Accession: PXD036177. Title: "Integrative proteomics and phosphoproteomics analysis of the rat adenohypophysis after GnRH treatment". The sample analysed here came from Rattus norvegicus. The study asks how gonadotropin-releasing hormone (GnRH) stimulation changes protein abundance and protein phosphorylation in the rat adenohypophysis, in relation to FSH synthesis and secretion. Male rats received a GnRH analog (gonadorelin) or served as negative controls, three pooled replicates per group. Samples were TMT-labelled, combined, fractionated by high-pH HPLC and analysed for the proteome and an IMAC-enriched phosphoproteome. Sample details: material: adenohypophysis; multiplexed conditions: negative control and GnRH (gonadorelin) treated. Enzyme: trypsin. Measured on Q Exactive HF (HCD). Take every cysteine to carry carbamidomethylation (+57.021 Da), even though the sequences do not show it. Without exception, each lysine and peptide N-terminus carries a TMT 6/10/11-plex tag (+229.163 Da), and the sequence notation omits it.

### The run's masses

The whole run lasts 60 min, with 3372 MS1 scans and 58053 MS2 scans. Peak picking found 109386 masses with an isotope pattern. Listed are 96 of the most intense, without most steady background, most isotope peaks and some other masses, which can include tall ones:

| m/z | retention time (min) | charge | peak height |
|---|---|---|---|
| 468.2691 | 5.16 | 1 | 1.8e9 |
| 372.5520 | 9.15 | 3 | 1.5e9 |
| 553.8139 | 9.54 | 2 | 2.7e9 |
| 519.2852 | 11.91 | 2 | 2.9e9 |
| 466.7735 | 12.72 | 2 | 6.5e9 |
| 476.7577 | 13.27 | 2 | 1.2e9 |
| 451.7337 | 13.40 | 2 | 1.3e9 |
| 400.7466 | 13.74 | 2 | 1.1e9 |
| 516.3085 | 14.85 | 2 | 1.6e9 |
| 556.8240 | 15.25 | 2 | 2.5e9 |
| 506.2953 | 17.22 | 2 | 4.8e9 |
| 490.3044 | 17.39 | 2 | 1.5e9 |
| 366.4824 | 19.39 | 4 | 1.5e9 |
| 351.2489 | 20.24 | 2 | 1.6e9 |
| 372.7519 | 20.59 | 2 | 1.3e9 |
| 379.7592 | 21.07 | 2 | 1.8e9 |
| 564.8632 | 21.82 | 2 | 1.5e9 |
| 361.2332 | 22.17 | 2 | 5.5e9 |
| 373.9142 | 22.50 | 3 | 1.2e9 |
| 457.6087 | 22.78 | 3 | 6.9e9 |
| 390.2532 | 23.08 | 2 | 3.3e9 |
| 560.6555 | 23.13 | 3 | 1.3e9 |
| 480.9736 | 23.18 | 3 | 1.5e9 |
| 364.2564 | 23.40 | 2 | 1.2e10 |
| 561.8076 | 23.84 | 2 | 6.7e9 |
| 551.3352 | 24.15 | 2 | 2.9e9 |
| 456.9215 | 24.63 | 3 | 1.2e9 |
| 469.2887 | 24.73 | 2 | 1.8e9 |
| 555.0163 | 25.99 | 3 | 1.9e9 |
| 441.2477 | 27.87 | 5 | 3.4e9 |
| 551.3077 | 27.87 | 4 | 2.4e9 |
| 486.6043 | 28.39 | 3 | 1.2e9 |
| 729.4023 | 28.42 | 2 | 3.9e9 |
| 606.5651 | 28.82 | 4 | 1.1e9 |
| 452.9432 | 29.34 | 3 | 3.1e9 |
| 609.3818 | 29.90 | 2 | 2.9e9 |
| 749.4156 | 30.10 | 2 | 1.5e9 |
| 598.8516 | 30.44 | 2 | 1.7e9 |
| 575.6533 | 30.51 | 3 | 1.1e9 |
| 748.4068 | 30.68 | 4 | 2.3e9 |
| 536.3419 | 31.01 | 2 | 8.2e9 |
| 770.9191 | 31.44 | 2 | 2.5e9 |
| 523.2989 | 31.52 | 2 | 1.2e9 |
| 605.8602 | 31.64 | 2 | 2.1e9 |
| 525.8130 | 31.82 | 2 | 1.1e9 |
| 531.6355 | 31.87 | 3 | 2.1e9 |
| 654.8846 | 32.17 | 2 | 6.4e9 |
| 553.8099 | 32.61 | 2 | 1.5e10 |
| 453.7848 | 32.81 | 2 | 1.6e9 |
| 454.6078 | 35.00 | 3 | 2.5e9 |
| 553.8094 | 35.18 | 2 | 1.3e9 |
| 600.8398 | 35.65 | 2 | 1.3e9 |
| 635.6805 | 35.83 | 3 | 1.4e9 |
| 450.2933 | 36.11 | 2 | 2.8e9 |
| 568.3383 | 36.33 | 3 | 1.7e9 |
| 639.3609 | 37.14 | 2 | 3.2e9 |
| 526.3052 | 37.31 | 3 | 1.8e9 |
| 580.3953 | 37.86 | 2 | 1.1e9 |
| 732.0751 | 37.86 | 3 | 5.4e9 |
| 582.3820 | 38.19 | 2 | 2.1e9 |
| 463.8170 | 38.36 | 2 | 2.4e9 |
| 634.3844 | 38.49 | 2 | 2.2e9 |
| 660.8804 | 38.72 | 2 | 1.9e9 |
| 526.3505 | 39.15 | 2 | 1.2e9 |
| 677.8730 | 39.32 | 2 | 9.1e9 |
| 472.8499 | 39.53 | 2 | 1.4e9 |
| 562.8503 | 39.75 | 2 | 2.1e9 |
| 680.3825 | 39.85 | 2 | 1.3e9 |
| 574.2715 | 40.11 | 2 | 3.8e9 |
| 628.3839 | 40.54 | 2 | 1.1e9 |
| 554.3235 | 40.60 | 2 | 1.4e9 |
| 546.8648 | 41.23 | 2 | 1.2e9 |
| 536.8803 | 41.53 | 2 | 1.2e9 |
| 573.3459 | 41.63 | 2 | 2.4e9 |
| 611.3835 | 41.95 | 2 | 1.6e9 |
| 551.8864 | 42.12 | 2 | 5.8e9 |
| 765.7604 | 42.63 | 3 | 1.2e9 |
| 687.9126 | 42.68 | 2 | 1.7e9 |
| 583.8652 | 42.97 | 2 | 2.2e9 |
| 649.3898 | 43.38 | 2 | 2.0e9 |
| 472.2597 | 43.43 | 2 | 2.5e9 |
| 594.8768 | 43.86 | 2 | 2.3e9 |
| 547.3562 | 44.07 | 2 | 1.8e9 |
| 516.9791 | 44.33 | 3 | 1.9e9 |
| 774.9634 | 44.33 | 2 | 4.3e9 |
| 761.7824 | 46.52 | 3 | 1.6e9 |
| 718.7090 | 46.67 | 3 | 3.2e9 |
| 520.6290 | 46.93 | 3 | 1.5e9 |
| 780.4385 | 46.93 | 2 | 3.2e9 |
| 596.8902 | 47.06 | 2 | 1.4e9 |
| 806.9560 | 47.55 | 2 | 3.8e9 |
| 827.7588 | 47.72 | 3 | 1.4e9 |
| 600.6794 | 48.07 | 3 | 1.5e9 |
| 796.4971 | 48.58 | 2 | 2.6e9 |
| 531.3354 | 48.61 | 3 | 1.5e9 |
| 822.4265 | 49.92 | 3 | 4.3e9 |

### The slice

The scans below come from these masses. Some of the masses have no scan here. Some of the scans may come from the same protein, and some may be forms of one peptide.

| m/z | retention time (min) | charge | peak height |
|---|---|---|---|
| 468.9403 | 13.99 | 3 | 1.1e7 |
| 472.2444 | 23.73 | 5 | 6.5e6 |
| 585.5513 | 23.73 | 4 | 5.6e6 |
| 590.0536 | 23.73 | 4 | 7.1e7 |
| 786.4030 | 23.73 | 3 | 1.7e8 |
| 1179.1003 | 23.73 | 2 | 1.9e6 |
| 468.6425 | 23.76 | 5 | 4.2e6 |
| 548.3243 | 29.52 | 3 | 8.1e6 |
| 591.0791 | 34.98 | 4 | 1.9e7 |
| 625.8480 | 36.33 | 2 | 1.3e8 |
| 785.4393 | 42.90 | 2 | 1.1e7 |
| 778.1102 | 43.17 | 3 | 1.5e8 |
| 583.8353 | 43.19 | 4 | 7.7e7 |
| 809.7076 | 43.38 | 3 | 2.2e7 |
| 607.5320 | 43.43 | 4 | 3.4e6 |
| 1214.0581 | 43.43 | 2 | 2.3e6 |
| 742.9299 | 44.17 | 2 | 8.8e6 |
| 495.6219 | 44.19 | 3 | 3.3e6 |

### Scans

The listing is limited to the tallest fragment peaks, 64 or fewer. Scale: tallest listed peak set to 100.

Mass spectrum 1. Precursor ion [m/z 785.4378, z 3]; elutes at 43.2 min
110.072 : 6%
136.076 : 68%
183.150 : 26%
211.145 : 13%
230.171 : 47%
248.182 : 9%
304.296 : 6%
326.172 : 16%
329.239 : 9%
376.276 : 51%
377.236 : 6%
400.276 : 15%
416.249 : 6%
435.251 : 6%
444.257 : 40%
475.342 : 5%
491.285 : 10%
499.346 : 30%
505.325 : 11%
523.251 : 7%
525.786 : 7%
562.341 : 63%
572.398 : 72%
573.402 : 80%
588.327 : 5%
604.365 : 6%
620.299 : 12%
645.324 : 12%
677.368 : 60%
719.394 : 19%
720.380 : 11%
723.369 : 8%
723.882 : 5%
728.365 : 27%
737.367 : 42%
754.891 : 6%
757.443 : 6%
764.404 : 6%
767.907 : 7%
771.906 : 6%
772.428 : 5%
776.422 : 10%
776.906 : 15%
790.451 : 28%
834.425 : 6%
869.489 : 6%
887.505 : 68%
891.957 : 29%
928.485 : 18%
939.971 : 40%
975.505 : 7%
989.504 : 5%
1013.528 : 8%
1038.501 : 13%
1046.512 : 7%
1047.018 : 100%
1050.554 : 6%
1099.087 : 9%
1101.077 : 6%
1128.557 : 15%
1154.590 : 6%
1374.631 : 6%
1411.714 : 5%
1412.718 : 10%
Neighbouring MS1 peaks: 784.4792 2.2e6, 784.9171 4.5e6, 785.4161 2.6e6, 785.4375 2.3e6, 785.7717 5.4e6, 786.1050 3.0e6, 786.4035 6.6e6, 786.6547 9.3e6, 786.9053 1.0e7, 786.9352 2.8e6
Marked peaks:
m/z 376.276: y1+
m/z 475.342: y2+
m/z 572.398: y3+
m/z 719.394: y11++
m/z 767.907: y12++
m/z 928.485: y15++
m/z 1013.528: y17++
m/z 329.239: b1+
m/z 400.276: b2+
m/z 499.346: b3+
m/z 891.957: b15++
m/z 110.072: immonium H
m/z 230.171: intact tag
Hits: {"VAVPHSPGLCTSLPDPVK with a sodium ion in place of a proton (+21.982 Da) (unlocalised)": "tentative, 40%"}

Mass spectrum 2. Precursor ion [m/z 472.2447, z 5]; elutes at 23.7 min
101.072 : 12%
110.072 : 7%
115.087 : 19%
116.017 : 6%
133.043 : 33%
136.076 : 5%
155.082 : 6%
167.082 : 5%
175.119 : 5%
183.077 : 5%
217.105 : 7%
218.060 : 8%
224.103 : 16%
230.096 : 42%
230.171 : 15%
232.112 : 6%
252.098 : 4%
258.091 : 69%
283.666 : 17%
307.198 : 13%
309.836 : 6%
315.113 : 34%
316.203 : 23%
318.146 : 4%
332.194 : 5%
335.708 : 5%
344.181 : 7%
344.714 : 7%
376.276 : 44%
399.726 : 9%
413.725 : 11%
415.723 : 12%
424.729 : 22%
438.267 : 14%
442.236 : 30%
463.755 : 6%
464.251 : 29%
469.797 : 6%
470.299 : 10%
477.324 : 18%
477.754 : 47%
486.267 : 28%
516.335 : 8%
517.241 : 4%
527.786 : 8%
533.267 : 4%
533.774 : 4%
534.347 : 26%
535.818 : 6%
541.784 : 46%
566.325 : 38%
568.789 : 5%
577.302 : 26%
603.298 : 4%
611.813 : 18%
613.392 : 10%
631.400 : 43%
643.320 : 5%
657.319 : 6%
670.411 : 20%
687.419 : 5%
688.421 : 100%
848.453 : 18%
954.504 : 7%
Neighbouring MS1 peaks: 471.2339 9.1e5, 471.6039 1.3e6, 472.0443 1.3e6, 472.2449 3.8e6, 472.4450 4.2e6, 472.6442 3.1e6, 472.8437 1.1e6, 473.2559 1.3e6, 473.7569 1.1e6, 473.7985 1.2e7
Marked peaks:
m/z 376.276: y1+
m/z 477.324: y2+
m/z 534.347: y3+
m/z 631.400: y4+
m/z 316.203: y4++
m/z 688.421: y5+
m/z 344.714: y5++
m/z 848.453: y6+
m/z 424.729: y6++
m/z 438.267: b2+
m/z 566.325: b3+
m/z 283.666: b3++
m/z 332.194: b4++
m/z 413.725: b5++
m/z 442.236: b6++
m/z 954.504: b7+
m/z 477.754: b7++
m/z 541.784: b8++
m/z 577.302: b9++
m/z 657.319: b10++
m/z 516.335: y3-H2O+
m/z 613.392: y4-H2O+
m/z 307.198: y4-H2O++
m/z 670.411: y5-H2O+
m/z 335.708: y5-H2O++
m/z 415.723: y6-H2O++
m/z 464.251: y7-H2O++
m/z 533.267: b8-NH3++
m/z 568.789: b9-NH3++
m/z 155.082: GP internal
m/z 218.060: CG internal
m/z 230.096: PC-CO internal
m/z 258.091: PC internal
m/z 315.113: PCG internal
m/z 318.146: PYG internal
m/z 517.241: PYGAQ internal
m/z 101.072: immonium Q
m/z 110.072: immonium H
m/z 133.043: immonium C(cam)
m/z 136.076: immonium Y
m/z 230.171: intact tag
m/z 533.774: b8-NH3++ iso1
Hits: {"AHQPYGAQACVPCGPGTK": "firm, 99%"}

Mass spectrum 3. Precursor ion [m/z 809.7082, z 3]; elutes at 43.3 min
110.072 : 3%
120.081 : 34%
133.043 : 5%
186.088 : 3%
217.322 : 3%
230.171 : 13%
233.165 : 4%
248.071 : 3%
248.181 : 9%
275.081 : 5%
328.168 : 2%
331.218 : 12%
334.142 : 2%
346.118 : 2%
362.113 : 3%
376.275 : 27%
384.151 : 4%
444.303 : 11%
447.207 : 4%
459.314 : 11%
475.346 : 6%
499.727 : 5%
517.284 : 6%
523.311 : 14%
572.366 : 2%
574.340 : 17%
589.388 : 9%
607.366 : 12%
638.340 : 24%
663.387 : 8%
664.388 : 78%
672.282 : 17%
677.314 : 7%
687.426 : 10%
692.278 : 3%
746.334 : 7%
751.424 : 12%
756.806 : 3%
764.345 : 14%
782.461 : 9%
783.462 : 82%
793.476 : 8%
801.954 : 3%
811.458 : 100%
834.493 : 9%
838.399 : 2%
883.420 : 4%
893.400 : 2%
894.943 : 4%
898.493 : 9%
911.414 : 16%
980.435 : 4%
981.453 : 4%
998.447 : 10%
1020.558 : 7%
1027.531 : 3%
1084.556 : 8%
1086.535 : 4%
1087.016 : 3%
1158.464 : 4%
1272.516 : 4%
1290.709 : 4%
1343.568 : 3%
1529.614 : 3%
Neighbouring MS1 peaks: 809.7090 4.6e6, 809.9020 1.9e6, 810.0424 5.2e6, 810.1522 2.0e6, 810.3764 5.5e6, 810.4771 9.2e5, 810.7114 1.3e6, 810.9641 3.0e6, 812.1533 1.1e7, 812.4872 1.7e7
Marked peaks:
m/z 376.275: y1+
m/z 523.311: y2+
m/z 638.340: y3+
m/z 751.424: y4+
m/z 898.493: y5+
m/z 1027.531: y6+
m/z 1084.556: y7+
m/z 517.284: b3+
m/z 677.314: b4+
m/z 764.345: b5+
m/z 911.414: b6+
m/z 998.447: b7+
m/z 1158.464: b8+
m/z 1272.516: b9+
m/z 1343.568: b10+
m/z 1529.614: b12+
m/z 459.314: y2-CH4SO+
m/z 574.340: y3-CH4SO+
m/z 687.426: y4-CH4SO+
m/z 834.493: y5-CH4SO+
m/z 1020.558: y7-CH4SO+
m/z 746.334: b5-H2O+
m/z 893.400: b6-H2O+
m/z 980.435: b7-H2O+
m/z 883.420: a6+
m/z 334.142: GEF internal
m/z 346.118: CNA internal
m/z 362.113: SCN internal
m/z 120.081: immonium F
m/z 133.043: immonium C(cam)
m/z 230.171: intact tag
Hits: {"GTECSFSCNAGEFLDM(+15.99)K": "firm, 98%"}

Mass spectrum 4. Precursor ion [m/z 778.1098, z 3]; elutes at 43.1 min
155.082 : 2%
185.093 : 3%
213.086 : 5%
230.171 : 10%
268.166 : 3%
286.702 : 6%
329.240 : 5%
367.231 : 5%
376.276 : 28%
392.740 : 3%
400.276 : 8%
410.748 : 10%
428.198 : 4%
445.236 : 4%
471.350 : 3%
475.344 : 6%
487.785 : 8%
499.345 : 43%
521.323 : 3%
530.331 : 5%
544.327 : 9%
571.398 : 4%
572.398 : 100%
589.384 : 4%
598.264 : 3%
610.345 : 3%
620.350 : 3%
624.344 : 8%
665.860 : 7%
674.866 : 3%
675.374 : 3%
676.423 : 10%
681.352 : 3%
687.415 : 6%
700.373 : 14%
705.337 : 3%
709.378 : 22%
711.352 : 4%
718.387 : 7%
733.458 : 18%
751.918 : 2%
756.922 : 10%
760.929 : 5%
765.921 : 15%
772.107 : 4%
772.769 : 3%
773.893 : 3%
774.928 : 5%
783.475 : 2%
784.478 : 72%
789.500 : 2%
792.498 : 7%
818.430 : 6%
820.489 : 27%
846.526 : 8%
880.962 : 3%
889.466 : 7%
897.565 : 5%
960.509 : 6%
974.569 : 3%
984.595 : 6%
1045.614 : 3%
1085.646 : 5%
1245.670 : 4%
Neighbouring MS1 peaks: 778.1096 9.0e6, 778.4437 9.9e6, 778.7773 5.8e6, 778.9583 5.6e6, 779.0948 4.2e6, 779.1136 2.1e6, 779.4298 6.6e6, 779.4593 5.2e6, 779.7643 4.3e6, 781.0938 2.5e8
Marked peaks:
m/z 376.276: y1+
m/z 475.344: y2+
m/z 572.398: y3+
m/z 286.702: y3++
m/z 784.478: y5+
m/z 392.740: y5++
m/z 897.565: y6+
m/z 984.595: y7+
m/z 1085.646: y8+
m/z 1245.670: y9+
m/z 756.922: y12++
m/z 329.240: b1+
m/z 400.276: b2+
m/z 499.345: b3+
m/z 733.458: b5+
m/z 367.231: b5++
m/z 820.489: b6+
m/z 410.748: b6++
m/z 974.569: b8+
m/z 487.785: b8++
m/z 544.327: b9++
m/z 624.344: b10++
m/z 674.866: b11++
m/z 718.387: b12++
m/z 774.928: b13++
m/z 880.962: b15++
m/z 665.860: b11-H2O++
m/z 709.378: b12-H2O++
m/z 765.921: b13-H2O++
m/z 471.350: a3+
m/z 792.498: a6+
m/z 772.107: p-H2O+++
m/z 155.082: PG internal
m/z 185.093: SP internal
m/z 213.086: PD internal
m/z 268.166: AVP internal
m/z 428.198: PGLC internal
m/z 230.171: intact tag
m/z 675.374: b11++ iso1
Hits: {"VAVPHSPGLCTSLPDPVK": "firm, 99%"}

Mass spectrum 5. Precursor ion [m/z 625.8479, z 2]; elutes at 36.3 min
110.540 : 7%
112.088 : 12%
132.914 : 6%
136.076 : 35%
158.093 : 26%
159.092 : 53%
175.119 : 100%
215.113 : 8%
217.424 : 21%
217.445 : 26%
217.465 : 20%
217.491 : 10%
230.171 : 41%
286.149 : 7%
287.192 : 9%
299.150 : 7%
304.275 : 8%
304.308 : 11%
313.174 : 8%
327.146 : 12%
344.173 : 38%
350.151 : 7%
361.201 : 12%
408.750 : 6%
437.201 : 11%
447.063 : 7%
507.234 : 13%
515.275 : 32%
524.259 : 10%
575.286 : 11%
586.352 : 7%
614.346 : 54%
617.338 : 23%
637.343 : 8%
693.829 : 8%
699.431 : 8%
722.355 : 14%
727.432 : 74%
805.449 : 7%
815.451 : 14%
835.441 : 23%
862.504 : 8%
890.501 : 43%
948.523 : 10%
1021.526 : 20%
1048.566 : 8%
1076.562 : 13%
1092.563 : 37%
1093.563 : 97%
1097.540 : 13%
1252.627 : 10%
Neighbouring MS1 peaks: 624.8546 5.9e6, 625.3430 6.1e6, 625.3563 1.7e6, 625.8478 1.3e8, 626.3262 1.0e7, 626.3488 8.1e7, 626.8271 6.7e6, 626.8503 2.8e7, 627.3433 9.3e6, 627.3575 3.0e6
Marked peaks:
m/z 175.119: y1+
m/z 361.201: y2+
m/z 524.259: y3+
m/z 637.343: y4+
m/z 287.192: b1+
m/z 515.275: b3+
m/z 614.346: b4+
m/z 727.432: b5+
m/z 890.501: b6+
m/z 1076.562: b7+
m/z 158.093: y1-NH3+
m/z 344.173: y2-NH3+
m/z 507.234: y3-NH3+
m/z 586.352: a4+
m/z 699.431: a5+
m/z 617.338: p-NH3++
m/z 350.151: YW internal
m/z 112.088: immonium R-NH3
m/z 136.076: immonium Y
m/z 159.092: immonium W
m/z 230.171: intact tag
Hits: {"GNNVLYWR": "firm, 99%"}

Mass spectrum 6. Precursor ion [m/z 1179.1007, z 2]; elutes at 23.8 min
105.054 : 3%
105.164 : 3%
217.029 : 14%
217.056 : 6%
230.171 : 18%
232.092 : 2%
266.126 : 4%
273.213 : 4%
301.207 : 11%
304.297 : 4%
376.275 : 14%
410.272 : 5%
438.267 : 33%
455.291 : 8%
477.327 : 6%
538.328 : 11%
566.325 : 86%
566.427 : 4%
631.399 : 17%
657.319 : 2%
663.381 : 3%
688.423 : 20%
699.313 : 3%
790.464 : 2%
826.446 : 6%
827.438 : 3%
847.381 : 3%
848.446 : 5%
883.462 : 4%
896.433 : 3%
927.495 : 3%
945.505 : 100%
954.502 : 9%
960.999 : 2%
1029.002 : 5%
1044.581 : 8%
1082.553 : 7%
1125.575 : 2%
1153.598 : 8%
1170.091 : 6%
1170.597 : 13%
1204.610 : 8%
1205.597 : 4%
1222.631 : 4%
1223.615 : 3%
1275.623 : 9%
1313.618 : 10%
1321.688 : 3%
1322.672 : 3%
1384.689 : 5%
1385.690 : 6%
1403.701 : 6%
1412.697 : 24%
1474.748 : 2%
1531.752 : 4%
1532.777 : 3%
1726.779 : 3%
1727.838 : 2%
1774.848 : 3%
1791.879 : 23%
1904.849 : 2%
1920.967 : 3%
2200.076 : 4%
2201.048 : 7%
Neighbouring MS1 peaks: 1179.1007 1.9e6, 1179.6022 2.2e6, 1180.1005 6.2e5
The same neutral mass as scan 2, in a different charge state and at about the same time. Recurring here: scan 2's b3+, b7+, b10++, y1+, y2+, y4+, y5+ and y6+.
Marked peaks:
m/z 376.275: y1+
m/z 477.327: y2+
m/z 631.399: y4+
m/z 688.423: y5+
m/z 848.446: y6+
m/z 945.505: y7+
m/z 1044.581: y8+
m/z 1204.610: y9+
m/z 1275.623: y10+
m/z 1403.701: y11+
m/z 1474.748: y12+
m/z 1531.752: y13+
m/z 1791.879: y15+
m/z 896.433: y15++
m/z 1029.002: y17++
m/z 301.207: b1+
m/z 438.267: b2+
m/z 566.325: b3+
m/z 663.381: b4+
m/z 826.446: b5+
m/z 883.462: b6+
m/z 954.502: b7+
m/z 1082.553: b8+
m/z 1153.598: b9+
m/z 1313.618: b10+
m/z 657.319: b10++
m/z 1412.697: b11+
m/z 1726.779: b14+
m/z 927.495: y7-H2O+
m/z 1385.690: y11-H2O+
m/z 1774.848: y15-NH3+
m/z 273.213: a1+
m/z 410.272: a2+
m/z 538.328: a3+
m/z 1170.091: p-H2O++
m/z 1170.597: p-NH3++
m/z 266.126: HQ internal
m/z 230.171: intact tag
Hits: {"AHQPYGAQACVPCGPGTK": "firm, 99%"}

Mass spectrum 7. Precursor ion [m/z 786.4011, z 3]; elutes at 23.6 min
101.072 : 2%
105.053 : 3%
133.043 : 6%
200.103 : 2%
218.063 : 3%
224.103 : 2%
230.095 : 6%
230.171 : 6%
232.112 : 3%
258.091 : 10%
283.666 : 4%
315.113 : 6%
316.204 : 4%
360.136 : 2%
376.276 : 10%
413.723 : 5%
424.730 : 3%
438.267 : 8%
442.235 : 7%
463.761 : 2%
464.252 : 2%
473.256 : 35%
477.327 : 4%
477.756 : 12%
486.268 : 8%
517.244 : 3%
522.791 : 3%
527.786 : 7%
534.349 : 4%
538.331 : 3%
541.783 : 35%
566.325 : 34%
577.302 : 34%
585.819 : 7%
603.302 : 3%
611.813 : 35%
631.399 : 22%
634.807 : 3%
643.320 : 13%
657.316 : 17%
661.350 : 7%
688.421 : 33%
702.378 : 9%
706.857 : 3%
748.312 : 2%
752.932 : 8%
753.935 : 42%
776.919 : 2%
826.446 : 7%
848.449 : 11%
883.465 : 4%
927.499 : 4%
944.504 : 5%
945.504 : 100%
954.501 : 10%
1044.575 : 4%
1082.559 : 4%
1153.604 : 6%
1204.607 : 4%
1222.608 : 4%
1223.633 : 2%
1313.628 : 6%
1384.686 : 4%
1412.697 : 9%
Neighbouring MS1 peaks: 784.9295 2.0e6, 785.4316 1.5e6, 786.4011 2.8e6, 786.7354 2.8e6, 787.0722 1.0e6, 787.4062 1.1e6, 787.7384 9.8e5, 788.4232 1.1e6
Same neutral mass as scan 6, at another charge and at about the same time. Recurring here: that scan's y1+, y2+, y4+, y5+, y6+, y7+, y8+ and y9+.
Marked peaks:
m/z 376.276: y1+
m/z 477.327: y2+
m/z 534.349: y3+
m/z 631.399: y4+
m/z 316.204: y4++
m/z 688.421: y5+
m/z 848.449: y6+
m/z 424.730: y6++
m/z 945.504: y7+
m/z 473.256: y7++
m/z 1044.575: y8+
m/z 522.791: y8++
m/z 1204.607: y9+
m/z 438.267: b2+
m/z 566.325: b3+
m/z 283.666: b3++
m/z 826.446: b5+
m/z 413.723: b5++
m/z 883.465: b6+
m/z 442.235: b6++
m/z 954.501: b7+
m/z 477.756: b7++
m/z 1082.559: b8+
m/z 541.783: b8++
m/z 1153.604: b9+
m/z 577.302: b9++
m/z 1313.628: b10+
m/z 657.316: b10++
m/z 1412.697: b11+
m/z 706.857: b11++
m/z 927.499: y7-H2O+
m/z 464.252: y7-H2O++
m/z 538.331: a3+
m/z 200.103: AQ internal
m/z 230.095: PC-CO internal
m/z 258.091: PC internal
m/z 315.113: PCG internal
m/z 360.136: QAC internal
m/z 517.244: PYGAQ internal
m/z 101.072: immonium Q
m/z 133.043: immonium C(cam)
m/z 230.171: intact tag
Hits: {"AHQPYGAQACVPCGPGTK": "firm, 99%"}

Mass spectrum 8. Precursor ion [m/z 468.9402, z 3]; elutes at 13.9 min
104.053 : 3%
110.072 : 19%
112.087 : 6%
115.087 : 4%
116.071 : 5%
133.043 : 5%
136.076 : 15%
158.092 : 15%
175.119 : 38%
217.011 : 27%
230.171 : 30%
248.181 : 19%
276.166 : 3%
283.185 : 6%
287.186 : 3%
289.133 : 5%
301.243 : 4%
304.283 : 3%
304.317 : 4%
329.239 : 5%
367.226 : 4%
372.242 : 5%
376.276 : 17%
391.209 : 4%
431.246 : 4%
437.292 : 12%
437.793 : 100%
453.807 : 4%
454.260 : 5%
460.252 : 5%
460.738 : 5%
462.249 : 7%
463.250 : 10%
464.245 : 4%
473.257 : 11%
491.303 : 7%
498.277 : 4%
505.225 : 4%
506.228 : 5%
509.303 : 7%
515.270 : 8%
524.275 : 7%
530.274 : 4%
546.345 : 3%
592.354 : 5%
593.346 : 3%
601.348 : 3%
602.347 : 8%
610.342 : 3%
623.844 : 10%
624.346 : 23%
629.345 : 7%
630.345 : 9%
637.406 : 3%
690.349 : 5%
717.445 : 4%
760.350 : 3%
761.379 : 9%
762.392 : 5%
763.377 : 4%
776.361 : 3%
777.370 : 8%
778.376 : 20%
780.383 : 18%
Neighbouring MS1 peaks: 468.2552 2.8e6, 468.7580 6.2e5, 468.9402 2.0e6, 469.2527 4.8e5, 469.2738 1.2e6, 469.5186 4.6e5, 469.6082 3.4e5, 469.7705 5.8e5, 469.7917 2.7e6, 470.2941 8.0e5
Marked peaks:
m/z 376.276: y1+
m/z 491.303: y2+
m/z 592.354: y3+
m/z 460.738: y6++
m/z 329.239: b1+
m/z 515.270: b7++
m/z 530.274: y7-NH3++
m/z 283.185: b3-NH3++
m/z 301.243: a1+
m/z 112.087: immonium R-NH3
m/z 133.043: immonium C(cam)
m/z 230.171: intact tag
Hits: {"VRPACTDK": "good, 90%"}

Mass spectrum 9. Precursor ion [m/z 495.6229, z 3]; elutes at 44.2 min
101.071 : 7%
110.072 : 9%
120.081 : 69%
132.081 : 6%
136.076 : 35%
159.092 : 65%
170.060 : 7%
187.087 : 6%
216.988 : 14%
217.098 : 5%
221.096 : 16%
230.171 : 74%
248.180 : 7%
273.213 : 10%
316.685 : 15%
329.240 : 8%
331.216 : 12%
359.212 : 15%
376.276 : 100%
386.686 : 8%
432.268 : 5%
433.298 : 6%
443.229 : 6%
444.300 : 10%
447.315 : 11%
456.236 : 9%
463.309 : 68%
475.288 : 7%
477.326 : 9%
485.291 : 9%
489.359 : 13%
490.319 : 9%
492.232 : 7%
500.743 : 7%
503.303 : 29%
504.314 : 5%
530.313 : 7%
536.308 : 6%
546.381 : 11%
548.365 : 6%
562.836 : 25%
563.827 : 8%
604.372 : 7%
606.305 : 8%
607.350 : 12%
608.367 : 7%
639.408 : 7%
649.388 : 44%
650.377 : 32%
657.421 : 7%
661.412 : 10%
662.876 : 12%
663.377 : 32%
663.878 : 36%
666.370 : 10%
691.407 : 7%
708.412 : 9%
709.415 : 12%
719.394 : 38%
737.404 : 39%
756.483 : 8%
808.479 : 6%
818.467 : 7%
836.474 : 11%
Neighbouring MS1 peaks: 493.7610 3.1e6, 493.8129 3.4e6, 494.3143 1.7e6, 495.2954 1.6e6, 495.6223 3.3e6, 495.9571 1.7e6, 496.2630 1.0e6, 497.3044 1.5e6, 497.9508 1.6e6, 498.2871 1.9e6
Marked peaks:
m/z 376.276: y1+
m/z 463.309: y2+
m/z 649.388: y3+
m/z 331.216: b1+
m/z 432.268: b2+
m/z 503.303: b3+
m/z 650.377: b4+
m/z 737.404: b5+
m/z 836.474: b6+
m/z 316.685: y3-NH3++
m/z 485.291: b3-H2O+
m/z 719.394: b5-H2O+
m/z 818.467: b6-H2O+
m/z 709.415: a5+
m/z 808.479: a6+
m/z 120.081: immonium F
m/z 159.092: immonium W
m/z 230.171: intact tag
Hits: {"TTAFSVWSK": "firm, 99%"}

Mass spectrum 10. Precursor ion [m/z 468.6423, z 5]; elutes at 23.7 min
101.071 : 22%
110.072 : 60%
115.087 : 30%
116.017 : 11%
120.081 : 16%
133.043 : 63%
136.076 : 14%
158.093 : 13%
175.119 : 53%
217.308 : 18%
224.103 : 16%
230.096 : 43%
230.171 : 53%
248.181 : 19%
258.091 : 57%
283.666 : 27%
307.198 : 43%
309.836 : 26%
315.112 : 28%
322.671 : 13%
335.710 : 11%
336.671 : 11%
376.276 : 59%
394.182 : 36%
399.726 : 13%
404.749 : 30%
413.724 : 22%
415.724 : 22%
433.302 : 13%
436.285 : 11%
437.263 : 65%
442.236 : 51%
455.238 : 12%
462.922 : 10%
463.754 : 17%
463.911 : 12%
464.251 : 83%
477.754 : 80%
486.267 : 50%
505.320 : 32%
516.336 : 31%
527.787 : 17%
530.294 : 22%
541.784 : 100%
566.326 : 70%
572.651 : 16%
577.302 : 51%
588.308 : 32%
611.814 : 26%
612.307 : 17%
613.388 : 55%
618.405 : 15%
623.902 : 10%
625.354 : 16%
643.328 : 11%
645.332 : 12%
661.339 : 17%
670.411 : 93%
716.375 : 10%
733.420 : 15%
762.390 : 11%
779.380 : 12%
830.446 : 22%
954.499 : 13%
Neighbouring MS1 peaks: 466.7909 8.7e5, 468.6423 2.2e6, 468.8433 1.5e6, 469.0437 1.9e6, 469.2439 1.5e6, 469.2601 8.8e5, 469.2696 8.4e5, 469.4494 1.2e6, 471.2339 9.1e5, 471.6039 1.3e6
Relative to scan 7, this peptide measures about 18.01 Da lighter. Recurring here: that scan's b3++, b5++, b6++, b7+, b7++, b8++, b9++ and y1+. Shifted by that mass, divided by the ion's charge: scan 7's y3+ to 516.336, y4+ to 613.388, y4++ to 307.198, y5+ to 670.411, y6+ to 830.446.
Marked peaks:
m/z 376.276: y1+
m/z 516.336: y3+
m/z 613.388: y4+
m/z 307.198: y4++
m/z 670.411: y5+
m/z 335.710: y5++
m/z 830.446: y6+
m/z 415.724: y6++
m/z 464.251: y7++
m/z 566.326: b3+
m/z 283.666: b3++
m/z 413.724: b5++
m/z 442.236: b6++
m/z 954.499: b7+
m/z 477.754: b7++
m/z 541.784: b8++
m/z 577.302: b9++
m/z 230.096: PC-CO internal
m/z 258.091: PC internal
m/z 315.112: PCG internal
m/z 101.071: immonium Q
m/z 110.072: immonium H
m/z 133.043: immonium C(cam)
m/z 136.076: immonium Y
m/z 230.171: intact tag
Hits: {"AHQPYGAQACVPCGPGT(-18.01)K": "good, 85%"}

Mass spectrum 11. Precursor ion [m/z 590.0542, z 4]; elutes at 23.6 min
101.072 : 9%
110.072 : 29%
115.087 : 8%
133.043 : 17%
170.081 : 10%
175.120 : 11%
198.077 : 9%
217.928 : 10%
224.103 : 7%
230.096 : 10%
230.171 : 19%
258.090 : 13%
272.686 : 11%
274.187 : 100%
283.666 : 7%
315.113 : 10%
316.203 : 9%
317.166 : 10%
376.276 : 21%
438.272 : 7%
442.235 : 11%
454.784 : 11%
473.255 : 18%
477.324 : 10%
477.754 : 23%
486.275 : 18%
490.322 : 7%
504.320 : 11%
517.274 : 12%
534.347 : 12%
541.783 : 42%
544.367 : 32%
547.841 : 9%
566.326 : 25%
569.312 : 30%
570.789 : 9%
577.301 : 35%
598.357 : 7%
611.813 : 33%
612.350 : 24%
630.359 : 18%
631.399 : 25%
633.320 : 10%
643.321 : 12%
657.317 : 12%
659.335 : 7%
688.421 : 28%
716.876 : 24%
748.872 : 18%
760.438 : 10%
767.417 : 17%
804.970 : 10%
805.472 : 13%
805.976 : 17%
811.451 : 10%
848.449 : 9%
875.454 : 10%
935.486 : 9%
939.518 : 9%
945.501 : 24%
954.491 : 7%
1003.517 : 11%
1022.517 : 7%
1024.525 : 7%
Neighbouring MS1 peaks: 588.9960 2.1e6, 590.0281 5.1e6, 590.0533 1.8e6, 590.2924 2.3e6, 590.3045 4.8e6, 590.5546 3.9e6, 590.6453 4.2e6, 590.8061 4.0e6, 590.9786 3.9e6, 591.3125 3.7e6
The same neutral mass as scan 2, in a different charge state and at about the same time. The peaks in common include scan 2's b10++, y1+, y2+, y3+, y4+, y4++, y5+ and y6+.
Marked peaks:
m/z 376.276: y1+
m/z 477.324: y2+
m/z 534.347: y3+
m/z 631.399: y4+
m/z 316.203: y4++
m/z 688.421: y5+
m/z 848.449: y6+
m/z 945.501: y7+
m/z 473.255: y7++
m/z 566.326: b3+
m/z 283.666: b3++
m/z 442.235: b6++
m/z 477.754: b7++
m/z 541.783: b8++
m/z 577.301: b9++
m/z 657.317: b10++
m/z 315.113: PCG internal
m/z 101.072: immonium Q
m/z 110.072: immonium H
m/z 133.043: immonium C(cam)
m/z 230.171: intact tag
Hits: {"AHQPYGAQACVPCGPGTK": "firm, 99%"}
Likely also present: QQM(+15.99)LEQHLQDVR (3+, m/z 590.64): y1+ 175.120, y2+ 274.187, y4+ 517.274, y5+ 630.359, b3+ 633.320, y6+ 767.417, b5+ 875.454, y8+ 1024.525

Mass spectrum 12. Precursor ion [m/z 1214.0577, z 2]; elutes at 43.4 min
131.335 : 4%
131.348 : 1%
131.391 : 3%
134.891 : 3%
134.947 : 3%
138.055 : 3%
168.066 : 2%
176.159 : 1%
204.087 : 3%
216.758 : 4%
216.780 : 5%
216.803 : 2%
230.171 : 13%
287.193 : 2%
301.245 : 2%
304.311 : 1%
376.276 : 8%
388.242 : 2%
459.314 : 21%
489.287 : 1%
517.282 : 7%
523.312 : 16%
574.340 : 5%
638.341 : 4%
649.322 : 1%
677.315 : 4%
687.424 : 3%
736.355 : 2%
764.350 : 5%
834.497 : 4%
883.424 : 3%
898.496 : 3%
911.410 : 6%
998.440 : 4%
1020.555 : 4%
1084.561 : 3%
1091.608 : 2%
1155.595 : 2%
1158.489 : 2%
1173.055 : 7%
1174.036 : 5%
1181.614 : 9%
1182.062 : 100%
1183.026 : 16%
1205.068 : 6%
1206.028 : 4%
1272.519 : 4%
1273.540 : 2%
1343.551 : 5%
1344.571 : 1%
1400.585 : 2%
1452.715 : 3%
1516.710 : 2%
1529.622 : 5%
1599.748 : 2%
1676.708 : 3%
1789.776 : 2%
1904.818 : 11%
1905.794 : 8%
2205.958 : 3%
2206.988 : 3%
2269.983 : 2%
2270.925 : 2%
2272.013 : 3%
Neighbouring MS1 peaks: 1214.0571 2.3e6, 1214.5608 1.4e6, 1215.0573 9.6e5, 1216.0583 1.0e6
Same neutral mass as scan 3, in a different charge state and at about the same time. Shared peaks include scan 3's b9+, b10+, b12+, y1+, y2+, y3+, y5+ and y7+.
Marked peaks:
m/z 376.276: y1+
m/z 523.312: y2+
m/z 638.341: y3+
m/z 898.496: y5+
m/z 1084.561: y7+
m/z 1155.595: y8+
m/z 1516.710: y11+
m/z 287.193: b1+
m/z 388.242: b2+
m/z 517.282: b3+
m/z 677.315: b4+
m/z 764.350: b5+
m/z 911.410: b6+
m/z 998.440: b7+
m/z 1158.489: b8+
m/z 1272.519: b9+
m/z 1343.551: b10+
m/z 1400.585: b11+
m/z 1529.622: b12+
m/z 1676.708: b13+
m/z 1789.776: b14+
m/z 1904.818: b15+
m/z 459.314: y2-CH4SO+
m/z 574.340: y3-CH4SO+
m/z 687.424: y4-CH4SO+
m/z 834.497: y5-CH4SO+
m/z 1020.555: y7-CH4SO+
m/z 489.287: a3+
m/z 649.322: a4+
m/z 736.355: a5+
m/z 883.424: a6+
m/z 1182.062: p-CH4SO++
m/z 1205.068: p-H2O++
m/z 230.171: intact tag
Hits: {"GTECSFSCNAGEFLDM(+15.99)K": "firm, 99%"}

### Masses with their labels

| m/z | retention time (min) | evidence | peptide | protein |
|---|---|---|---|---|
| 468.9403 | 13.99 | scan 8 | VRPACTDK | Elapor1 |
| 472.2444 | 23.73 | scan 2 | AHQPYGAQACVPCGPGTK | Elapor1 |
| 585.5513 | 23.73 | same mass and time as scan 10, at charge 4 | AHQPYGAQACVPCGPGT(-18.01)K | Elapor1 |
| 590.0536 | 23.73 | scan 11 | AHQPYGAQACVPCGPGTK | Elapor1 |
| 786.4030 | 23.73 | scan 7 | AHQPYGAQACVPCGPGTK | Elapor1 |
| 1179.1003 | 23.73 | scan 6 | AHQPYGAQACVPCGPGTK | Elapor1 |
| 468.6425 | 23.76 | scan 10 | AHQPYGAQACVPCGPGT(-18.01)K | Elapor1 |
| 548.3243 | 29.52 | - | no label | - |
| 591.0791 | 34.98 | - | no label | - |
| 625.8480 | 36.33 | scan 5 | GNNVLYWR | Elapor1 |
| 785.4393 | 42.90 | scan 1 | VAVPHSPGLCTSLPDPVK with a sodium ion in place of a proton (+21.982 Da); the site is not settled (only a guess) | Elapor1, if the peptide is right |
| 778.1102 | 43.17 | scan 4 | VAVPHSPGLCTSLPDPVK | Elapor1 |
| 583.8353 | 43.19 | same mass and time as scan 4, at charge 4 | VAVPHSPGLCTSLPDPVK | Elapor1 |
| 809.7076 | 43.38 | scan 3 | GTECSFSCNAGEFLDM(+15.99)K | Elapor1 |
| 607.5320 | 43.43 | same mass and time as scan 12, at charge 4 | GTECSFSCNAGEFLDM(+15.99)K | Elapor1 |
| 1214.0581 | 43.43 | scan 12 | GTECSFSCNAGEFLDM(+15.99)K | Elapor1 |
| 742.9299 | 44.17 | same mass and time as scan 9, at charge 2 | TTAFSVWSK | Elapor1 |
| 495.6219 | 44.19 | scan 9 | TTAFSVWSK | Elapor1 |

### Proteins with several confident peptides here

- Scans 2, 3, 4, 5, 6, 7, 8, 9, 10, 11 and 12: 6 peptides of Endosome-lysosome associated apoptosis and autophagy regulator 1 (Elapor1, F1MAB2). These scans cover residues 70-104, 238-254, 326-333 and 629-646 of its 1004 residues. Scan 1 may belong here too.